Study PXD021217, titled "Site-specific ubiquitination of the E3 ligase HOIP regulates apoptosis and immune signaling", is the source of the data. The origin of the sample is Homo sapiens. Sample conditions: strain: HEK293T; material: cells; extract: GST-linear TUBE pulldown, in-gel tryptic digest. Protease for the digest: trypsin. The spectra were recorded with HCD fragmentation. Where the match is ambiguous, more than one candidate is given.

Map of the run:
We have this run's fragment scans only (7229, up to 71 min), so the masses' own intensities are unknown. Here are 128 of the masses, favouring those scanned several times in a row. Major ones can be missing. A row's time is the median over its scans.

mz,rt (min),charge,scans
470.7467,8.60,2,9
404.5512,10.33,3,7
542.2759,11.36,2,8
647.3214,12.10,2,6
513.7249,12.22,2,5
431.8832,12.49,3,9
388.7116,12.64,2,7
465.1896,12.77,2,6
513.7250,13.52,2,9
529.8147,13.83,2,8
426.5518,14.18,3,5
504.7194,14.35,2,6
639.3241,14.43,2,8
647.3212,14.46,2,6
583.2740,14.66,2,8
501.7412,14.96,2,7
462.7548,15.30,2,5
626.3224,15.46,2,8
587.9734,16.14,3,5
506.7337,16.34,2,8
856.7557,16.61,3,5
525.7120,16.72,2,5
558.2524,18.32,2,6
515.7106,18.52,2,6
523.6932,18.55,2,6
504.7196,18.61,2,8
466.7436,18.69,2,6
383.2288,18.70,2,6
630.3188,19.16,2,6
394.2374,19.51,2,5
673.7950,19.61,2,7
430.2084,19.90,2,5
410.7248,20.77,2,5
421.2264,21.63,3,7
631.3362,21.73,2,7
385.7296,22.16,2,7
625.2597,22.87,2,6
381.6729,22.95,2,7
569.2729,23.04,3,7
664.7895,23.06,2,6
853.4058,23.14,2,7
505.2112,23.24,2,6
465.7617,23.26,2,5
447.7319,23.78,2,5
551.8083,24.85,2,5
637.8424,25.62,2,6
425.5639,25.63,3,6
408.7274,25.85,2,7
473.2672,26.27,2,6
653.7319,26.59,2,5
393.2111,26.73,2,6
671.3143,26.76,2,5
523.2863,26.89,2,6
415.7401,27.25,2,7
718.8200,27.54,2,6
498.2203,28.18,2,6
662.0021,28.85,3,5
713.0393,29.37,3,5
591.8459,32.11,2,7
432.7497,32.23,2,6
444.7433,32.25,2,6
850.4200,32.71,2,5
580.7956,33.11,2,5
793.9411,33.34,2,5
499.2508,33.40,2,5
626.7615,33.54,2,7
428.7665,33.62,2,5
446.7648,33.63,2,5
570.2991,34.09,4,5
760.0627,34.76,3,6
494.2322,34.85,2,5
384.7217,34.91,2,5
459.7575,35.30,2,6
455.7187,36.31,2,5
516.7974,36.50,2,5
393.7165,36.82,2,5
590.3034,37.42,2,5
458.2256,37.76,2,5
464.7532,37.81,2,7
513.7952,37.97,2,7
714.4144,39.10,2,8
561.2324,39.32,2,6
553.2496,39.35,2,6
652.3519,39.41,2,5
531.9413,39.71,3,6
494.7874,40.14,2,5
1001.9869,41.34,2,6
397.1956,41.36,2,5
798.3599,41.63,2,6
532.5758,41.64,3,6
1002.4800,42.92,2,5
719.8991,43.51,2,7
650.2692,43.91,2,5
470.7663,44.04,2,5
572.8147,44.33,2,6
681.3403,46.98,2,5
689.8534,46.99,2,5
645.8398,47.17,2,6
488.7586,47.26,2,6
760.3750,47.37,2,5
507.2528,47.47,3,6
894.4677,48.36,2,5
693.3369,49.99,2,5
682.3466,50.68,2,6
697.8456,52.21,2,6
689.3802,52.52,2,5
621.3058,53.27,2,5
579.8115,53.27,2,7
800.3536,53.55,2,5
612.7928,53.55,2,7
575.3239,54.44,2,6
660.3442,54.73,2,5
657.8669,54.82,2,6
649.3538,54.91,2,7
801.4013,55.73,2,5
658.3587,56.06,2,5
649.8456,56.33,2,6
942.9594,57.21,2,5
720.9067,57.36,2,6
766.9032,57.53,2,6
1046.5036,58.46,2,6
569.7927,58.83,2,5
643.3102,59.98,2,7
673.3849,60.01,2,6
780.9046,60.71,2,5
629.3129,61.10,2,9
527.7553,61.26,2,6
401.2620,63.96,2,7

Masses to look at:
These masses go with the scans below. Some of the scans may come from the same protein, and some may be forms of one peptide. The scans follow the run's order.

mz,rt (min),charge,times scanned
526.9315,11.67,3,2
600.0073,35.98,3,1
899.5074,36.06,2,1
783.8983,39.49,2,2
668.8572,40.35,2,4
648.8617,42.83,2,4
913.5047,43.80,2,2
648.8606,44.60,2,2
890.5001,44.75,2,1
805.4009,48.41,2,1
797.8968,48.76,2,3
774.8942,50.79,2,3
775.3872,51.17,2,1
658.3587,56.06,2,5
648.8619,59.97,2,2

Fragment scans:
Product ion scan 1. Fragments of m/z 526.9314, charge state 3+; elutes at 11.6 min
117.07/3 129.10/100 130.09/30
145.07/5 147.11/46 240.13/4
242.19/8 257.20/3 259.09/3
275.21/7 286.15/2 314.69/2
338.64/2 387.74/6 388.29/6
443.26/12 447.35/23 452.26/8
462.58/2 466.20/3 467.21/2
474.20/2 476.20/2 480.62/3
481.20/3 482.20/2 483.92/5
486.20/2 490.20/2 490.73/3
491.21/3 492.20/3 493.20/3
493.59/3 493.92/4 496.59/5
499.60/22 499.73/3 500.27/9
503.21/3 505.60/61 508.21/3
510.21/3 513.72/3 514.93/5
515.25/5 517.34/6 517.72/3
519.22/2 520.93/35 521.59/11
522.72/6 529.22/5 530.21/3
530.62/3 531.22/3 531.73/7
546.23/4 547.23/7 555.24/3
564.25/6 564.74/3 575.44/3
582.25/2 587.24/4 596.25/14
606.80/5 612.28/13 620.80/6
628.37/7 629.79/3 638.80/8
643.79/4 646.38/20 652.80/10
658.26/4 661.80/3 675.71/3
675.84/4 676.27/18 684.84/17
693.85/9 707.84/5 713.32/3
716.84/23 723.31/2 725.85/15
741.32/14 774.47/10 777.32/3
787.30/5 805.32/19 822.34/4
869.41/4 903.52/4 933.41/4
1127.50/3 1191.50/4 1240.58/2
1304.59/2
Putative IDs:
#1 ERM[Oxidation]NEEKEELKK (99%)
Peaks accounted for: 129.10 y1-H2O; 505.60 precursor-CH4SO^3+; 147.11 y1; 520.93 precursor-H2O^3+; 130.09 y1-NH3; 716.84 b11^2+; 646.38 y5; 805.32 b6; 676.27 b5; 596.25 b9^2+; 741.32 b6-CH4SO; 612.28 b5-CH4SO; 443.26 y7-H2O^2+; 652.80 b10^2+; 774.47 y6; 500.27 internal KEEL; 452.26 y7^2+; 242.19 internal LK; 628.37 y5-H2O; 531.73 b8^2+; 547.23 b4; 275.21 y2; 388.29 y3; 517.34 y4; 522.72 b8-H2O^2+; 387.74 y6^2+; 707.84 b11-H2O^2+; 529.22 b4-H2O; 787.30 b6-H2O; 587.24 b9-H2O^2+; 869.41 b7-CH4SO; 1191.50 b9; 643.79 b10-H2O^2+; 658.26 b5-H2O; 903.52 y7; 933.41 b7; 257.20 y2-H2O; 777.32 a6; 259.09 internal EE; 1127.50 b9-CH4SO; 338.64 b5^2+; 1240.58 b10-CH4SO; 314.69 y5-H2O^2+; 1304.59 b10; 467.21 b7^2+; 286.15 b2

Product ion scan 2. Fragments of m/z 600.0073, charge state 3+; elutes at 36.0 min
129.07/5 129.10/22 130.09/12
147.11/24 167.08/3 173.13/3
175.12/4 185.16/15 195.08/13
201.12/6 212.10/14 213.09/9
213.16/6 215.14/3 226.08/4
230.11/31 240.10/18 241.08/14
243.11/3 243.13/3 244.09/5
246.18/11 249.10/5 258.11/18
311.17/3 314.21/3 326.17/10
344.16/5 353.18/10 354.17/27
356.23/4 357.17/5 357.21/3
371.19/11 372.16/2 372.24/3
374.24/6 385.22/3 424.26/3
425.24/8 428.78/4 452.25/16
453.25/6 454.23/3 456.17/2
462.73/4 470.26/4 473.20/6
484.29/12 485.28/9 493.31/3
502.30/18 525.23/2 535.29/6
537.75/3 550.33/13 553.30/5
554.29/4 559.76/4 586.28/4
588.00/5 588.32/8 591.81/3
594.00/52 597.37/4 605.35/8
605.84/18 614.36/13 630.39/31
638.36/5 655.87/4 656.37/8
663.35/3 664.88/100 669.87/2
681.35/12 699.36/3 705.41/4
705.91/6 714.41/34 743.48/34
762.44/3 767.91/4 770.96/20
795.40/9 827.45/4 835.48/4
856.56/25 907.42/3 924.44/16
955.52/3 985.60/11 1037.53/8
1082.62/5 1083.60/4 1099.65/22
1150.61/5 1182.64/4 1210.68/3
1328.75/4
Putative IDs:
#1 QELVTQNELLKQQVK (99%)
Peaks accounted for: 664.88 y11^2+; 594.00 precursor-H2O^3+; 714.41 y12^2+; 743.48 y6; 230.11 a2; 630.39 y5; 354.17 b3-NH3; 856.56 y7; 147.11 y1; 1099.65 y9; 129.10 y1-H2O; 770.96 y13^2+; 240.10 b2-H2O; 258.11 b2; 605.84 y10-NH3^2+; 502.30 y4; 924.44 b8-H2O; 452.25 b4-H2O; 185.16 internal LV-CO; 241.08 b2-NH3; 614.36 y10^2+; 550.33 y9^2+; 130.09 y1-NH3; 484.29 y4-H2O; 681.35 b6-H2O; 246.18 y2; 985.60 y8; 371.19 b3; 353.18 b3-H2O; 485.28 y4-NH3; 795.40 b7-H2O; 605.35 y10-H2O^2+; 1037.53 b9-H2O; 656.37 y11-NH3^2+; 473.20 internal TQNE; 213.16 internal LV; 201.12 internal VT; 705.91 y12-NH3^2+; 374.24 y3; 244.09 internal NE; 553.30 b5-H2O; 1150.61 b10-H2O; 1082.62 y9-NH3; 357.17 internal NEL; 344.16 internal TQN; 428.78 y7^2+; 655.87 y11-H2O^2+; 767.91 b13-H2O^2+; 554.29 b5-NH3; 226.08 internal NE-H2O; 1328.75 y11; 705.41 y12-H2O^2+; 835.48 y14^2+; 356.23 y3-H2O; 470.26 b4; 385.22 internal KQQ; 243.13 internal EL; 493.31 y8^2+; 699.36 b6; 357.21 y3-NH3; 762.44 y13-NH3^2+; 314.21 internal LVT; 215.14 internal EL-CO; 1210.68 y10-NH3; 173.13 internal VT-CO; 243.11 internal QN

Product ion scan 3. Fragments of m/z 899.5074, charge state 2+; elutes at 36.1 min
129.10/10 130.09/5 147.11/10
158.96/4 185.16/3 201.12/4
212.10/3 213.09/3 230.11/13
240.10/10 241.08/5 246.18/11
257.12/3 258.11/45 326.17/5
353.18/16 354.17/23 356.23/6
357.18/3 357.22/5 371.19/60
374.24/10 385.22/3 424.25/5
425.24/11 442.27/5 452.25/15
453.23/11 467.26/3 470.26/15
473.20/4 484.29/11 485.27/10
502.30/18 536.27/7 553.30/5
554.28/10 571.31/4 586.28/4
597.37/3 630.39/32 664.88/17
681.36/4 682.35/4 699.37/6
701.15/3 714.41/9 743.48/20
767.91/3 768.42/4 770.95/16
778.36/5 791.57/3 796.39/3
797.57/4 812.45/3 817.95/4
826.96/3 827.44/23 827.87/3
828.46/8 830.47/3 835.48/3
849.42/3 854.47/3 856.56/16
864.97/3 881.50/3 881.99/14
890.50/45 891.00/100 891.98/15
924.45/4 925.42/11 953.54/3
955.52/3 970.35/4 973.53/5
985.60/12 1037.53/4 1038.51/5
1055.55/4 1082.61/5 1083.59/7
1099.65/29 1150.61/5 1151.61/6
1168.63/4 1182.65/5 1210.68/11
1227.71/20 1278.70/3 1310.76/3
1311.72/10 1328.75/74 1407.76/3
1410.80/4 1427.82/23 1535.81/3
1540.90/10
Same neutral mass as scan 2, in a different charge state and at about the same time. Shared peaks include that scan's y7, y8, y9, y11, y11^2+, y12^2+, y13^2+ and y14^2+.
Putative IDs:
#1 QELVTQNELLKQQVK (99%)
Peaks accounted for: 891.00 precursor-NH3^2+; 1328.75 y11; 371.19 b3; 258.11 b2; 890.50 precursor-H2O^2+; 630.39 y5; 1099.65 y9; 1427.82 y12; 354.17 b3-NH3; 743.48 y6; 1227.71 y10; 502.30 y4; 664.88 y11^2+; 770.95 y13^2+; 856.56 y7; 353.18 b3-H2O; 470.26 b4; 452.25 b4-H2O; 230.11 a2; 985.60 y8; 453.23 b4-NH3; 246.18 y2; 925.42 b8-NH3; 1210.68 y10-NH3; 484.29 y4-H2O; 485.27 y4-NH3; 147.11 y1; 1540.90 y13; 374.24 y3; 240.10 b2-H2O; 554.28 b5-NH3; 1311.72 y11-NH3; 129.10 y1-H2O; 714.41 y12^2+; 699.37 b6; 1151.61 b10-H2O 13C; 356.23 y3-H2O; 1038.51 b9-NH3; 553.30 b5-H2O; 1082.61 y9-NH3; 1150.61 b10-H2O; 442.27 a4; 130.09 y1-NH3; 357.22 y3-NH3; 241.08 b2-NH3; 1037.53 b9-H2O; 768.42 b13-H2O^2+ 13C; 571.31 b5; 473.20 internal TQNE; 681.36 b6-H2O; 1168.63 b10; 1410.80 y12-NH3; 924.45 b8-H2O; 201.12 internal VT; 796.39 b7-NH3; 357.18 internal NEL; 385.22 internal KQQ; 257.12 internal QQ; 767.91 b13-H2O^2+; 826.96 y14-NH3^2+; 1535.81 b13-NH3; 1278.70 b11-H2O; 835.48 y14^2+

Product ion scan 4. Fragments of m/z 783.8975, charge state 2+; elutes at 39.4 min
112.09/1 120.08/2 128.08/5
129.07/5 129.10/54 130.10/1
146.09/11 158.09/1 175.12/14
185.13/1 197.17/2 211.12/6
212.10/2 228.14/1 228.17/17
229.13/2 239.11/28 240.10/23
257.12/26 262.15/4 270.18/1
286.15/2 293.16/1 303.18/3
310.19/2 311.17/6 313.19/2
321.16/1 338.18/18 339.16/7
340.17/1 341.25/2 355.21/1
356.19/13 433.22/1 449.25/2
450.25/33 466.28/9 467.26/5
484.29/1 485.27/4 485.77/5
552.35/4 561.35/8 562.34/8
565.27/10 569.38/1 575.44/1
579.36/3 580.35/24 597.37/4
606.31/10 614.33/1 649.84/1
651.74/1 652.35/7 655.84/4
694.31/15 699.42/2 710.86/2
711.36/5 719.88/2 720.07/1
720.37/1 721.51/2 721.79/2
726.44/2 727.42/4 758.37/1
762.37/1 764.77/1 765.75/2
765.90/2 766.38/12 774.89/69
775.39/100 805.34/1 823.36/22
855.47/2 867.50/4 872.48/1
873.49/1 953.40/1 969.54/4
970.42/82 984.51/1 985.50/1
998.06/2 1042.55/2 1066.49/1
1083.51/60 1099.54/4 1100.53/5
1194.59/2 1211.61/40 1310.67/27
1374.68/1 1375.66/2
Putative IDs:
#1 QQVKIFEEDFQR (99%)
Peaks accounted for: 775.39 precursor-NH3^2+; 970.42 y7; 774.89 precursor-H2O^2+; 1083.51 y8; 1211.61 y9; 450.25 y3; 239.11 b2-H2O; 1310.67 y10; 257.12 b2; 580.35 b5-NH3; 240.10 b2-NH3; 823.36 y6; 338.18 b3-H2O; 228.17 internal VK; 694.31 y5; 175.12 y1; 356.19 b3; 565.27 y4; 606.31 y9^2+; 466.28 b4-H2O; 339.16 b3-NH3; 1100.53 b9-NH3; 711.36 y11-NH3^2+; 467.26 b4-NH3; 655.84 y10^2+; 597.37 b5; 727.42 b6-NH3; 1099.54 b9-H2O; 579.36 b5-H2O; 303.18 y2; 120.08 imm. F; 855.47 b7-H2O; 286.15 y2-NH3; 1194.59 y9-NH3; 710.86 y11-H2O^2+; 341.25 internal VKI; 719.88 y11^2+; 229.13 a2; 1375.66 b11-NH3; 984.51 b8-H2O; 953.40 y7-NH3; 484.29 b4; 805.34 y6-H2O; 1066.49 y8-NH3; 112.09 imm. R-NH3; 569.38 a5; 433.22 y3-NH3; 158.09 y1-NH3; 1374.68 b11-H2O; 985.50 b8-NH3

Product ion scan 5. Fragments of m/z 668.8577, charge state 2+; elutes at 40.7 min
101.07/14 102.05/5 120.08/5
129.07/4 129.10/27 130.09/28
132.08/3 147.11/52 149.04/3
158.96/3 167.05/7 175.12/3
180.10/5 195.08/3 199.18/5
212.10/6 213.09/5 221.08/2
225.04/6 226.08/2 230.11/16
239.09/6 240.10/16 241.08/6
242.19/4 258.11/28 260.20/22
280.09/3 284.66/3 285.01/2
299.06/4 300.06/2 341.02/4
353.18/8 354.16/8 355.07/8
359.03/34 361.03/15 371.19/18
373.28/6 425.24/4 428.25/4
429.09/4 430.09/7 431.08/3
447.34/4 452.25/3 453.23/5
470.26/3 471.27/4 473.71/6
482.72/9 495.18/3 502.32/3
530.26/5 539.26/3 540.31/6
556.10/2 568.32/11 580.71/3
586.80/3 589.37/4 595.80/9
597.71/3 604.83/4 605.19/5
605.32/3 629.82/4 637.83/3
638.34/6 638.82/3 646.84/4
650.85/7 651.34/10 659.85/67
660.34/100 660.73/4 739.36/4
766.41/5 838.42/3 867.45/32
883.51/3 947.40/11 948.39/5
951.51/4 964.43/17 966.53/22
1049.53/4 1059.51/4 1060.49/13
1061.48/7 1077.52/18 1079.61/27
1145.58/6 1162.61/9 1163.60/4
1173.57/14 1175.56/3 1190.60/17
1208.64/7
Against scan 2, the neutral mass is about 461.30 Da lighter. Recurring here: that scan's b2, b3, b4 and y1. Shifted by that mass, divided by the ion's charge: scan 2's y11 to 867.45 (y7 here), y13^2+ to 540.31 (y9^2+ here), y14^2+ to 604.83 (y10^2+ here).
Putative IDs:
#1 QELVTQNELLK with a sodium ion in place of a proton (+21.982 Da) (unlocalised) (90%)
Peaks accounted for: 660.34 precursor-NH3^2+; 659.85 precursor-H2O^2+; 147.11 y1; 867.45 y7; 258.11 b2; 130.09 y1-NH3; 129.10 y1-H2O; 1079.61 y9; 966.53 y8; 260.20 y2; 1077.52 b9; 371.19 b3; 1190.60 b10; 964.43 b8; 230.11 a2; 240.10 b2-H2O; 101.07 a1; 1173.57 b10-NH3; 1060.49 b9-NH3; 947.40 b8-NH3; 1162.61 a10; 353.18 b3-H2O; 354.16 b3-NH3; 1208.64 y10; 540.31 y9^2+; 241.08 b2-NH3; 373.28 y3; 102.05 imm. E; 453.23 b4-NH3; 766.41 y6; 604.83 y10^2+; 1049.53 a9; 1059.51 b9-H2O; 242.19 y2-H2O; 452.25 b4-H2O; 470.26 b4; 495.18 internal TQNE[Cation:Na]

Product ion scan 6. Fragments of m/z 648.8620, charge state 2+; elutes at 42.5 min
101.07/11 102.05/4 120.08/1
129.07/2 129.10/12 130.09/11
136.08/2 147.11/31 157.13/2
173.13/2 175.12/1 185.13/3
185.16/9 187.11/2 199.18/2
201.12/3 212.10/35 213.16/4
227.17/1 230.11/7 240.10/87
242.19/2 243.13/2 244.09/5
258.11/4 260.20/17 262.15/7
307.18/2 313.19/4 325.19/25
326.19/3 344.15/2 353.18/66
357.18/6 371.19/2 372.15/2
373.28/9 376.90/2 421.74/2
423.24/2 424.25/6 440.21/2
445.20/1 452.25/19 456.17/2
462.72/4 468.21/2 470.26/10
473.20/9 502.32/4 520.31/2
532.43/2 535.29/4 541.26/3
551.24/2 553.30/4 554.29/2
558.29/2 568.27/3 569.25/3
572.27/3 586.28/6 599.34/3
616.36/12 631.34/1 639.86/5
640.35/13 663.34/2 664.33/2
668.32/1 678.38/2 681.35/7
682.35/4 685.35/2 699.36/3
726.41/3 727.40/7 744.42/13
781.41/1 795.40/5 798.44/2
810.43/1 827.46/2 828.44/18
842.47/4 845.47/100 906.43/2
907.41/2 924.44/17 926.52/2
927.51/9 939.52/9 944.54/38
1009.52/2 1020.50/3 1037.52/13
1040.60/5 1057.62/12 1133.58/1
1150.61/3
Compared with scan 5, this peptide measures about 39.99 Da lighter. Recurring here: scan 5's y1, y2 and y3. Moved by the same mass: that scan's b8 to 924.44, b9 to 1037.52, b10 to 1150.61.
Putative IDs:
#1 QE[Dehydrated]LVTQNELLK (90%)
Peaks accounted for: 845.47 y7; 240.10 b2; 353.18 b3; 944.54 y8; 212.10 a2; 147.11 y1; 325.19 a3; 452.25 b4; 828.44 y7-NH3; 924.44 b8; 260.20 y2; 640.35 precursor-NH3^2+; 744.42 y6; 1037.52 b9; 129.10 y1-H2O; 616.36 y5; 1057.62 y9; 130.09 y1-NH3; 101.07 a1; 473.20 internal TQNE; 185.16 internal LV-CO; 927.51 y8-NH3; 373.28 y3; 727.40 y6-NH3; 681.35 b6; 230.11 internal TQ; 357.18 internal NEL; 424.25 a4; 1040.60 y9-NH3; 639.86 precursor-H2O^2+; 795.40 b7; 244.09 internal NE; 535.29 b5-H2O; 502.32 y4; 102.05 imm. E; 553.30 b5; 213.16 internal LV; 1150.61 b10; 1020.50 b9-NH3; 201.12 internal VT; 599.34 y5-NH3; 726.41 y6-H2O; 664.33 b6-NH3; 827.46 y7-H2O; 423.24 y7^2+; 242.19 y2-H2O; 907.41 b8-NH3; 520.31 y9-H2O^2+; 663.34 b6-H2O; 173.13 internal VT-CO; 372.15 internal QNE; 344.15 internal TQN; 926.52 y8-H2O; 199.18 internal LL-CO; 243.13 internal EL; 906.43 b8-H2O; 1133.58 b10-NH3; 227.17 internal LL

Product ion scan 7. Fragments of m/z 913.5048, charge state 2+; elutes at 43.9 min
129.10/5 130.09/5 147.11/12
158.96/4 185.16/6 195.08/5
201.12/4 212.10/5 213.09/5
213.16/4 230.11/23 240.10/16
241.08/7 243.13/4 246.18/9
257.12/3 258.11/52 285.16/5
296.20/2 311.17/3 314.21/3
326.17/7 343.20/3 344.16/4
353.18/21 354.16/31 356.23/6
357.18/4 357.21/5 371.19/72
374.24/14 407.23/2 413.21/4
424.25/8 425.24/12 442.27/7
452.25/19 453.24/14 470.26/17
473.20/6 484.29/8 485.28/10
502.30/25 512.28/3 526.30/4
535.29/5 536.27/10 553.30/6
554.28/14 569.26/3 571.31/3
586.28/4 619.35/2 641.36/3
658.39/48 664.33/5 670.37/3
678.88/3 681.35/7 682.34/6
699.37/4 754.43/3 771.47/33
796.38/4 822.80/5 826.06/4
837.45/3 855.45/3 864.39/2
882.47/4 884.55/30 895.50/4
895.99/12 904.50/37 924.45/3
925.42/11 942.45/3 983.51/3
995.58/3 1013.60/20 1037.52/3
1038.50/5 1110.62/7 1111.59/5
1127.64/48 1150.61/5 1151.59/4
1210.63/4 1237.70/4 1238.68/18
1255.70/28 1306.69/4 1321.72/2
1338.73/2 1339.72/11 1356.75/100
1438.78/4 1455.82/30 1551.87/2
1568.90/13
Compared with scan 3, the neutral mass is about 27.99 Da heavier. Recurring here: scan 3's b3, b4, b5, b6, y1, y2, y3 and y4. Moved by the same mass: that scan's y5 to 658.39, y6 to 771.47, y7 to 884.55, y8 to 1013.60, y9 to 1127.64.
Putative IDs:
#1 QELVTQNELLK[Formyl]QQVK (90%)
Peaks accounted for: 1356.75 y11; 371.19 b3; 258.11 b2; 658.39 y5; 1127.64 y9; 904.50 precursor-H2O^2+; 771.47 y6; 354.16 b3-NH3; 884.55 y7; 1455.82 y12; 1255.70 y10; 502.30 y4; 230.11 a2; 353.18 b3-H2O; 1013.60 y8; 452.25 b4-H2O; 1238.68 y10-NH3; 470.26 b4; 240.10 b2-H2O; 374.24 y3; 554.28 b5-NH3; 453.24 b4-NH3; 1568.90 y13; 147.11 y1; 1339.72 y11-NH3; 925.42 b8-NH3; 246.18 y2; 484.29 y4-H2O; 241.08 b2-NH3; 442.27 a4; 681.35 b6-H2O; 1110.62 y9-NH3; 185.16 internal LV-CO; 553.30 b5-H2O; 356.23 y3-H2O; 473.20 internal TQNE; 682.34 b6-NH3; 285.16 internal K[Formyl]Q; 357.21 y3-NH3; 129.10 y1-H2O; 1038.50 b9-NH3; 130.09 y1-NH3; 1150.61 b10-H2O; 796.38 b7-NH3; 1151.59 b10-NH3; 699.37 b6; 243.13 internal EL; 1237.70 y10-H2O; 1306.69 b11-H2O; 413.21 internal K[Formyl]QQ; 201.12 internal VT; 526.30 internal LK[Formyl]QQ; 357.18 internal NEL; 213.16 internal LV; 344.16 internal TQN; 1438.78 y12-NH3; 924.45 b8-H2O; 1037.52 b9-H2O; 571.31 b5; 512.28 internal K[Formyl]QQV; 343.20 a3; 314.21 internal LVT; 641.36 y5-NH3; 257.12 internal QQ; 942.45 b8; 670.37 y11-NH3^2+; 678.88 y11^2+; 995.58 y8-H2O; 1338.73 y11-H2O; 296.20 internal LVT-H2O; 619.35 y10-H2O^2+; 1551.87 y13-NH3

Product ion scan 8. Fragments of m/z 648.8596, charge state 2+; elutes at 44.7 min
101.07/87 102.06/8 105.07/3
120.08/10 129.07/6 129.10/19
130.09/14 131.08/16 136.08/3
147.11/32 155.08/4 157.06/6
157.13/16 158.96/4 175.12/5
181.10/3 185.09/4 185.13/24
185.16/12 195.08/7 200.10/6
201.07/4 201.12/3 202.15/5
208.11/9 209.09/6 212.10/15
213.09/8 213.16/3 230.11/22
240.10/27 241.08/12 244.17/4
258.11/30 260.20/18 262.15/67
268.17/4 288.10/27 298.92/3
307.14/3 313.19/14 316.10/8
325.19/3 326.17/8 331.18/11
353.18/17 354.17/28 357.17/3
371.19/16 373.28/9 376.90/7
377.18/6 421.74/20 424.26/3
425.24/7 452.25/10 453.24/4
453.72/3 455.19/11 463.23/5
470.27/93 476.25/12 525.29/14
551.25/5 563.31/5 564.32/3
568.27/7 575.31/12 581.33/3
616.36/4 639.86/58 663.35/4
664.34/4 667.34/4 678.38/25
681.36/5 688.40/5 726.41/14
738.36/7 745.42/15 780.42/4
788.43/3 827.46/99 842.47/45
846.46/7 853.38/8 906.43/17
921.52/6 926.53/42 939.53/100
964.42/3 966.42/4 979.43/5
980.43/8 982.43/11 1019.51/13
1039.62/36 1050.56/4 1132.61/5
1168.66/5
Same precursor as scan 6, but 2 min later. A modification may sit on another residue here, which would move the fragments between the two sites. The peaks in common include that scan's y1, y2 and y3.
Putative IDs:
#1 QELVTQNE[Dehydrated]LLK (50%)
#2 QELVT[Dehydrated]QNELLK (30%)
The doubt is over which residue is modified.
Peaks accounted for (top candidate): 827.46 y7; 101.07 a1; 639.86 precursor-H2O^2+; 926.53 y8; 1039.62 y9; 147.11 y1; 258.11 b2; 354.17 b3-NH3; 240.10 b2-H2O; 230.11 a2; 129.10 y1-H2O; 260.20 y2; 353.18 b3-H2O; 906.43 b8-H2O; 371.19 b3; 726.41 y6; 130.09 y1-NH3; 1019.51 b9-H2O; 241.08 b2-NH3; 185.16 internal LV-CO; 455.19 internal TQNE[Dehydrated]; 452.25 b4-H2O; 373.28 y3; 102.06 imm. E; 1168.66 y10; 1132.61 b10-H2O; 681.36 b6-H2O; 453.24 b4-NH3; 213.16 internal LV; 581.33 y5-NH3; 201.12 internal VT

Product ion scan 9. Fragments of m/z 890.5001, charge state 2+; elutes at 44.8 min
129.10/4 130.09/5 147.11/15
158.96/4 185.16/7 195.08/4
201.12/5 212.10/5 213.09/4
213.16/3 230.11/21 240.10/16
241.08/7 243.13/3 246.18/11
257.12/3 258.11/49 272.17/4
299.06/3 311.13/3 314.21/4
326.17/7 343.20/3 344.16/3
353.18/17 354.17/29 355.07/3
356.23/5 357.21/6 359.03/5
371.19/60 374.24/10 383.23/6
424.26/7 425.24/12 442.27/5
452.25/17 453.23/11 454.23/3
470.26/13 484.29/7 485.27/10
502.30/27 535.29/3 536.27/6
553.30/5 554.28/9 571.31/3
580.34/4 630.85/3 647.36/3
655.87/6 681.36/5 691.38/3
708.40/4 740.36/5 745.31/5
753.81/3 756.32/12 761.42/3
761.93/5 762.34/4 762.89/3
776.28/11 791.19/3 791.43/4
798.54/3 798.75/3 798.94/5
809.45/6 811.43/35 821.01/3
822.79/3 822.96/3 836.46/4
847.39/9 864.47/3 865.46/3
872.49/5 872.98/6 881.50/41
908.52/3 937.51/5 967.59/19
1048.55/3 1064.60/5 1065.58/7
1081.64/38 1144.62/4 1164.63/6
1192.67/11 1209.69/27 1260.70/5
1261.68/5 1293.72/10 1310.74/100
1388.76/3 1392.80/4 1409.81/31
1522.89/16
Against scan 2, the neutral mass is about 18.01 Da lighter. The peaks in common include scan 2's b2, b3, b4, y1, y2, y3 and y4. Moved by the same mass, divided by the ion's charge: scan 2's y8 to 967.59, y9 to 1081.64, y11 to 1310.74, y11^2+ to 655.87.
Putative IDs:
#1 QELVTQNE[Dehydrated]LLKQQVK (50%)
Peaks accounted for: 1310.74 y11; 371.19 b3; 258.11 b2; 881.50 precursor-H2O^2+; 1081.64 y9; 1409.81 y12; 354.17 b3-NH3; 1209.69 y10; 502.30 y4; 230.11 a2; 967.59 y8; 452.25 b4-H2O; 353.18 b3-H2O; 1522.89 y13; 240.10 b2-H2O; 147.11 y1; 470.26 b4; 1192.67 y10-NH3; 246.18 y2; 453.23 b4-NH3; 374.24 y3; 1293.72 y11-NH3; 485.27 y4-NH3; 554.28 b5-NH3; 484.29 y4-H2O; 185.16 internal LV-CO; 241.08 b2-NH3; 655.87 y11^2+; 357.21 y3-NH3; 201.12 internal VT; 442.27 a4; 1064.60 y9-NH3; 1260.70 b11-H2O; 130.09 y1-NH3; 681.36 b6-H2O; 553.30 b5-H2O; 1261.68 b11-NH3; 356.23 y3-H2O; 129.10 y1-H2O; 314.21 internal LVT; 647.36 y11-NH3^2+; 243.13 internal EL; 1388.76 b12-H2O; 213.16 internal LV; 257.12 internal QQ; 343.20 a3; 571.31 b5; 344.16 internal TQN; 630.85 b11-H2O^2+

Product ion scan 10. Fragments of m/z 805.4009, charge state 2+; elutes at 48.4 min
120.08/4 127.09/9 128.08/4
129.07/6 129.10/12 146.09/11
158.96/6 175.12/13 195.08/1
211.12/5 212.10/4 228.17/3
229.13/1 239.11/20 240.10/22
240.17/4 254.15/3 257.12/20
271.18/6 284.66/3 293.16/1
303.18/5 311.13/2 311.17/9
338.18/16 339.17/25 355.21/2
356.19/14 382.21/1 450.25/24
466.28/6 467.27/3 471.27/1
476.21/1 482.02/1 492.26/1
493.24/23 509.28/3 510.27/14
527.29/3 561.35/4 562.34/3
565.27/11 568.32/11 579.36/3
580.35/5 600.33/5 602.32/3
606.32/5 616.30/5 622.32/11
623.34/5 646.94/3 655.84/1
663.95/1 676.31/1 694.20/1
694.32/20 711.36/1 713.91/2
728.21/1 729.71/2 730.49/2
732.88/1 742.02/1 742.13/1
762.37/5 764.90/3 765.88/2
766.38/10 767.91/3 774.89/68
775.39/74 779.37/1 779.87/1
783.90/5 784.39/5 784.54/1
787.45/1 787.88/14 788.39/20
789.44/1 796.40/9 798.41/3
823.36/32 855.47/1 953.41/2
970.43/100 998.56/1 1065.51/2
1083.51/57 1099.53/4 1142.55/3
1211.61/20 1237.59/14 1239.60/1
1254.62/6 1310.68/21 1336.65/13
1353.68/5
Relative to scan 4, this peptide measures about 43.01 Da heavier. Shared peaks include that scan's y1, y2, y3, y4, y5, y6, y7 and y8. Shifted by that mass: that scan's b4 to 527.29, y9 to 1254.62, y10 to 1353.68.
Putative IDs:
#1 QQVK[Carbamyl]IFEEDFQR (90%)
Peaks accounted for: 970.43 y7; 1083.51 y8; 823.36 y6; 339.17 b3-NH3; 450.25 y3; 240.10 b2-NH3; 239.11 b2-H2O; 694.32 y5; 257.12 b2; 338.18 b3-H2O; 356.19 b3; 510.27 b4-NH3; 1237.59 y9-NH3; 1336.65 y10-NH3; 175.12 y1; 565.27 y4; 796.40 precursor-H2O^2+; 1254.62 y9; 271.18 internal VK[Carbamyl]; 303.18 y2; 1353.68 y10; 120.08 imm. F; 527.29 b4; 509.28 b4-H2O; 1142.55 b9-H2O; 787.45 b6; 676.31 y5-H2O; 229.13 a2

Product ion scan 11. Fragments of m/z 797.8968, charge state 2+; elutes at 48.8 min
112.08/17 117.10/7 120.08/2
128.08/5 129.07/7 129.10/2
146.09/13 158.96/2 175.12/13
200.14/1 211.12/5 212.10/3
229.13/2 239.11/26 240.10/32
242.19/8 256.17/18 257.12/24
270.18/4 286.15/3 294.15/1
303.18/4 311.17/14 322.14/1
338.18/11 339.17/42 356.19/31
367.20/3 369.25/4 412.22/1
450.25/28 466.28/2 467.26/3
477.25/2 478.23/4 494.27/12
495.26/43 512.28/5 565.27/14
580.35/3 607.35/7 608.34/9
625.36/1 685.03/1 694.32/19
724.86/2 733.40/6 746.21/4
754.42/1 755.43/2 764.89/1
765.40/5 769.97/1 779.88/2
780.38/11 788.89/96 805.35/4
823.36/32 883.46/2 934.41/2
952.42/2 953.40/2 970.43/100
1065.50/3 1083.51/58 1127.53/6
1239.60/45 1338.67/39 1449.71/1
Relative to scan 4, the neutral mass is about 28.00 Da heavier. The peaks in common include that scan's y1, y2, y3, y4, y5, y6, y7 and y8. Moved by the same mass: scan 4's b4 to 512.28, b5 to 625.36, y9 to 1239.60, y10 to 1338.67.
Putative IDs:
#1 QQVK[Formyl]IFEEDFQR (90%)
Peaks accounted for: 970.43 y7; 788.89 precursor-H2O^2+; 1083.51 y8; 1239.60 y9; 495.26 b4-NH3; 339.17 b3-NH3; 1338.67 y10; 240.10 b2-NH3; 823.36 y6; 356.19 b3; 450.25 y3; 239.11 b2-H2O; 257.12 b2; 694.32 y5; 256.17 internal VK[Formyl]; 565.27 y4; 175.12 y1; 494.27 b4-H2O; 338.18 b3-H2O; 608.34 b5-NH3; 242.19 internal K[Formyl]I-CO; 607.35 b5-H2O; 1127.53 b9-H2O; 512.28 b4; 270.18 internal K[Formyl]I; 369.25 internal VK[Formyl]I; 303.18 y2; 805.35 y6-H2O; 286.15 y2-NH3; 1065.50 y8-H2O; 120.08 imm. F; 953.40 y7-NH3; 724.86 y11-H2O^2+; 229.13 a2; 883.46 b7-H2O; 952.42 y7-H2O; 754.42 b6-H2O; 1449.71 y11-NH3; 625.36 b5

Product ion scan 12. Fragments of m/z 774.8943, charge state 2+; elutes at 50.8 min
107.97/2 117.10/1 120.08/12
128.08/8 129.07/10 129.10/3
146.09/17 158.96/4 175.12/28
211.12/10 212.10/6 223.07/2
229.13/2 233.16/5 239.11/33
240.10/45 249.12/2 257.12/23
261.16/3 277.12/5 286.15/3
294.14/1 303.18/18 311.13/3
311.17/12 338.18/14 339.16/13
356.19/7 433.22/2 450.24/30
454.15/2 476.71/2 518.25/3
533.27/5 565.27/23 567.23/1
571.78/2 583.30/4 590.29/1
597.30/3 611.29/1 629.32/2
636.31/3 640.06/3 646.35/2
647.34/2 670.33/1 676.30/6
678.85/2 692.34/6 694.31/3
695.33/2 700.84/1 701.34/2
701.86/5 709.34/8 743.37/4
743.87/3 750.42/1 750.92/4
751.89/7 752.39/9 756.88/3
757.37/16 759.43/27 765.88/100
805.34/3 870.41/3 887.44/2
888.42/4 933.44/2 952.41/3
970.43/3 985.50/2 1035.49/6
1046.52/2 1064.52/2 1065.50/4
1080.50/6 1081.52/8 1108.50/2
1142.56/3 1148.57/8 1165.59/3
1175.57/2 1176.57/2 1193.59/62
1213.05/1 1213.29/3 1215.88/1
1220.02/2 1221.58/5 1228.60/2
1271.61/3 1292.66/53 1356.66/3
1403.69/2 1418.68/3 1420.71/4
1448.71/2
Putative IDs: unassigned

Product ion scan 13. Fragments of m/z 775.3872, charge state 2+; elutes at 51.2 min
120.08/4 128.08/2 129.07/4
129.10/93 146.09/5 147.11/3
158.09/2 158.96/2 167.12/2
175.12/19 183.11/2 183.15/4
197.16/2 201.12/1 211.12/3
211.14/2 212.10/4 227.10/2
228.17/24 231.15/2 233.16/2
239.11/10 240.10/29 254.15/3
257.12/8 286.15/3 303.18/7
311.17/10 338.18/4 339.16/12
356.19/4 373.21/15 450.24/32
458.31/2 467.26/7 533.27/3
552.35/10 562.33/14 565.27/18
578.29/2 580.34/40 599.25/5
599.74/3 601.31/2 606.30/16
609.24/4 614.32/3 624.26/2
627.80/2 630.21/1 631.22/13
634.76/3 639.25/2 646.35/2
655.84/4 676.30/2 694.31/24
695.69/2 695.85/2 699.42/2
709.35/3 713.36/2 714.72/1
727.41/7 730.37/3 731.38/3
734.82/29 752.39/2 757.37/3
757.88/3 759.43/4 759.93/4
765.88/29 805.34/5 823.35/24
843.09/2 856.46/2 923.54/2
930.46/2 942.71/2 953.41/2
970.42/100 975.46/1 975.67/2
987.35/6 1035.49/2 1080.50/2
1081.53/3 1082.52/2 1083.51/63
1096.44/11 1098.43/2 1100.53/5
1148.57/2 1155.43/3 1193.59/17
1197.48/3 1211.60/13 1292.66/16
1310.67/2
Relative to scan 4, the neutral mass is about 17.02 Da lighter. Recurring here: scan 4's y5, y6, y7, y8, y9, y9^2+, y10 and y10^2+. Moved by the same mass: scan 4's b2 to 240.10, b3 to 339.16, b4 to 467.26, b5 to 580.34.
Putative IDs:
#1 [Gln->pyro-Glu]-QQVKIFEEDFQR (99%)
Peaks accounted for: 970.42 y7; 1083.51 y8; 580.34 b5; 450.24 y3; 240.10 b2; 823.35 y6; 228.17 internal VK; 694.31 y5; 175.12 y1; 565.27 y4; 1193.59 y9-H2O; 606.30 y9^2+; 1292.66 y10-H2O; 562.33 b5-H2O; 1211.60 y9; 339.16 b3; 311.17 a3; 552.35 a5; 727.41 b6; 467.26 b4; 303.18 y2; 1100.53 b9; 805.34 y6-H2O; 120.08 imm. F; 655.84 y10^2+; 212.10 a2; 286.15 y2-NH3; 699.42 a6; 856.46 b7; 1310.67 y10; 1082.52 b9-H2O; 676.30 y5-H2O; 158.09 y1-NH3

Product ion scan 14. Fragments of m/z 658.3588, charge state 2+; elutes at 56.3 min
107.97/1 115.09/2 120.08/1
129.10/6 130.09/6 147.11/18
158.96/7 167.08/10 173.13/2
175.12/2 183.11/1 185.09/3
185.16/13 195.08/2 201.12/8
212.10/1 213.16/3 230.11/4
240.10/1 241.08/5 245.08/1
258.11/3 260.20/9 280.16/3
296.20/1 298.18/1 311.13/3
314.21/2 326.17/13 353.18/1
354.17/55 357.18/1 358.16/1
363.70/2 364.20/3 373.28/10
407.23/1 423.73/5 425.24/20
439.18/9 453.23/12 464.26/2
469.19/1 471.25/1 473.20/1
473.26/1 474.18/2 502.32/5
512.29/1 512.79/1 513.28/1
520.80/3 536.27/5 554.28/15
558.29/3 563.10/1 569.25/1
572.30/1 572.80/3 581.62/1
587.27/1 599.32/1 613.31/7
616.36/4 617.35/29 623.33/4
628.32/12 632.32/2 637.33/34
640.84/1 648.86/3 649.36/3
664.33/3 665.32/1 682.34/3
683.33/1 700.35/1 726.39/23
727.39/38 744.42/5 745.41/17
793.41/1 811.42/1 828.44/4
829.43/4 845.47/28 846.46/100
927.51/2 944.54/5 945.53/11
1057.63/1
Relative to scan 6, this peptide measures about 18.99 Da heavier. Shared peaks include scan 6's y1, y2, y3 and y4.
Putative IDs:
#1 QELVTQN[Deamidated]ELLK (60%)
#2 QELVTQ[Deamidated]NELLK (40%)
The doubt is over which residue is modified.
Peaks accounted for (top candidate): 846.46 y7; 354.17 b3-NH3; 727.39 y6-H2O; 617.35 y5; 147.11 y1; 745.41 y6; 554.28 b5-NH3; 185.16 internal LV-CO; 453.23 b4-NH3; 945.53 y8; 373.28 y3; 260.20 y2; 201.12 internal VT; 130.09 y1-NH3; 129.10 y1-H2O; 423.73 y7^2+; 502.32 y4; 241.08 b2-NH3; 230.11 a2; 828.44 y7-H2O; 829.43 y7-NH3; 649.36 precursor-H2O^2+; 258.11 b2; 364.20 y6-H2O^2+; 682.34 b6-NH3; 520.80 y9-H2O^2+; 213.16 internal LV; 464.26 y8-H2O^2+; 927.51 y8-H2O; 173.13 internal VT-CO; 474.18 internal TQN[Deamidated]E; 314.21 internal LVT; 296.20 internal LVT-H2O; 473.26 y8^2+; 240.10 b2-H2O; 358.16 internal N[Deamidated]EL; 353.18 b3-H2O; 245.08 internal N[Deamidated]E; 183.11 internal VT-H2O

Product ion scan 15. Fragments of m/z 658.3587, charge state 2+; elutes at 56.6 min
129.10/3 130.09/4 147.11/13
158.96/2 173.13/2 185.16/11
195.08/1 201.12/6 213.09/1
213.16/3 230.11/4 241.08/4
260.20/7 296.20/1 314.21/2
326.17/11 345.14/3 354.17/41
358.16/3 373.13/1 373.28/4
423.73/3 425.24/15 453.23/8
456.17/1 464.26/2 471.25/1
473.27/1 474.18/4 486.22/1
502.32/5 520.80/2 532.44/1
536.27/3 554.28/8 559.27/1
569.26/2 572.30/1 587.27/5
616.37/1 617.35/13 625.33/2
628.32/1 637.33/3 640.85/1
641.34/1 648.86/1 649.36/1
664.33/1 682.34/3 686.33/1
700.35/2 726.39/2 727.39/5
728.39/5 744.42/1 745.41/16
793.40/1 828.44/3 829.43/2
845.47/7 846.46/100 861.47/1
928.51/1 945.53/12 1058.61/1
Relative to scan 6, the neutral mass is about 18.99 Da heavier. The peaks in common include scan 6's y1, y2, y3 and y4.
Putative IDs:
#1 QELVTQN[Deamidated]ELLK (85%)
#2 QELVTQ[Deamidated]NELLK (10%)
The doubt is over which residue is modified.
Peaks accounted for (top candidate): 846.46 y7; 354.17 b3-NH3; 745.41 y6; 147.11 y1; 617.35 y5; 945.53 y8; 185.16 internal LV-CO; 453.23 b4-NH3; 554.28 b5-NH3; 260.20 y2; 201.12 internal VT; 728.39 y6-NH3; 502.32 y4; 727.39 y6-H2O; 373.28 y3; 130.09 y1-NH3; 474.18 internal TQN[Deamidated]E; 241.08 b2-NH3; 230.11 a2; 213.16 internal LV; 358.16 internal N[Deamidated]EL; 682.34 b6-NH3; 345.14 internal TQN[Deamidated]; 129.10 y1-H2O; 828.44 y7-H2O; 423.73 y7^2+; 520.80 y9-H2O^2+; 464.26 y8-H2O^2+; 829.43 y7-NH3; 173.13 internal VT-CO; 314.21 internal LVT; 1058.61 y9; 486.22 internal QN[Deamidated]EL; 373.13 internal QN[Deamidated]E; 296.20 internal LVT-H2O; 473.27 y8^2+; 649.36 precursor-H2O^2+; 471.25 internal N[Deamidated]ELL

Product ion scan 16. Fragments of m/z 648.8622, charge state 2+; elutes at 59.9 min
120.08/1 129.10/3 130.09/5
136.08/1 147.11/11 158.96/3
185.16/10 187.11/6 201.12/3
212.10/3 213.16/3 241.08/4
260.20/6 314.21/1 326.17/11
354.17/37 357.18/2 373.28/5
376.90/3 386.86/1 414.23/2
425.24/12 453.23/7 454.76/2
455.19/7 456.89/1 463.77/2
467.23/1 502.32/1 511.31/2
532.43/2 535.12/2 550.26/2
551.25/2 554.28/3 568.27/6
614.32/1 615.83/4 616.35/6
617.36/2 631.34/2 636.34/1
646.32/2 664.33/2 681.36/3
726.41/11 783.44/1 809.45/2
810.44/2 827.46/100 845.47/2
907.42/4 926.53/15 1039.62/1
Putative IDs: unassigned

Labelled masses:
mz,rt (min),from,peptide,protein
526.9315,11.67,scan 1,ERM[Oxidation]NEEKEELKK,TNIP1
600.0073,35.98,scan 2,QELVTQNELLKQQVK,TNIP1
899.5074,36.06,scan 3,QELVTQNELLKQQVK,TNIP1
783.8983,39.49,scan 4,QQVKIFEEDFQR,TNIP1
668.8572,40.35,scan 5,QELVTQNELLK with a sodium ion in place of a proton (+21.982 Da) (unlocalised),TNIP1
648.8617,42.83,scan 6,QE[Dehydrated]LVTQNELLK,TNIP1
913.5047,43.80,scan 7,QELVTQNELLK[Formyl]QQVK,TNIP1
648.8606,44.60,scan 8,QELVTQNE[Dehydrated]LLK (uncertain),"TNIP1, if the peptide is right"
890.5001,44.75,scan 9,QELVTQNE[Dehydrated]LLKQQVK (uncertain),"TNIP1, if the peptide is right"
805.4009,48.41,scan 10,QQVK[Carbamyl]IFEEDFQR,TNIP1
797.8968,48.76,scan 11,QQVK[Formyl]IFEEDFQR,TNIP1
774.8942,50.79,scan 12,unknown,-
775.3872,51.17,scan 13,[Gln->pyro-Glu]-QQVKIFEEDFQR,TNIP1
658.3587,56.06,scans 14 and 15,QELVTQN[Deamidated]ELLK (site uncertain),TNIP1
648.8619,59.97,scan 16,unknown,-

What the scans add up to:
- Scans 1, 2, 3, 4, 5, 6, 7, 10, 11, 13, 14 and 15: 4 peptides of TNFAIP3-interacting protein 1 (TNIP1, Q15025). These scans cover residues 453-475 and 481-492 of its 636 residues. Scans 8 and 9 may belong here too.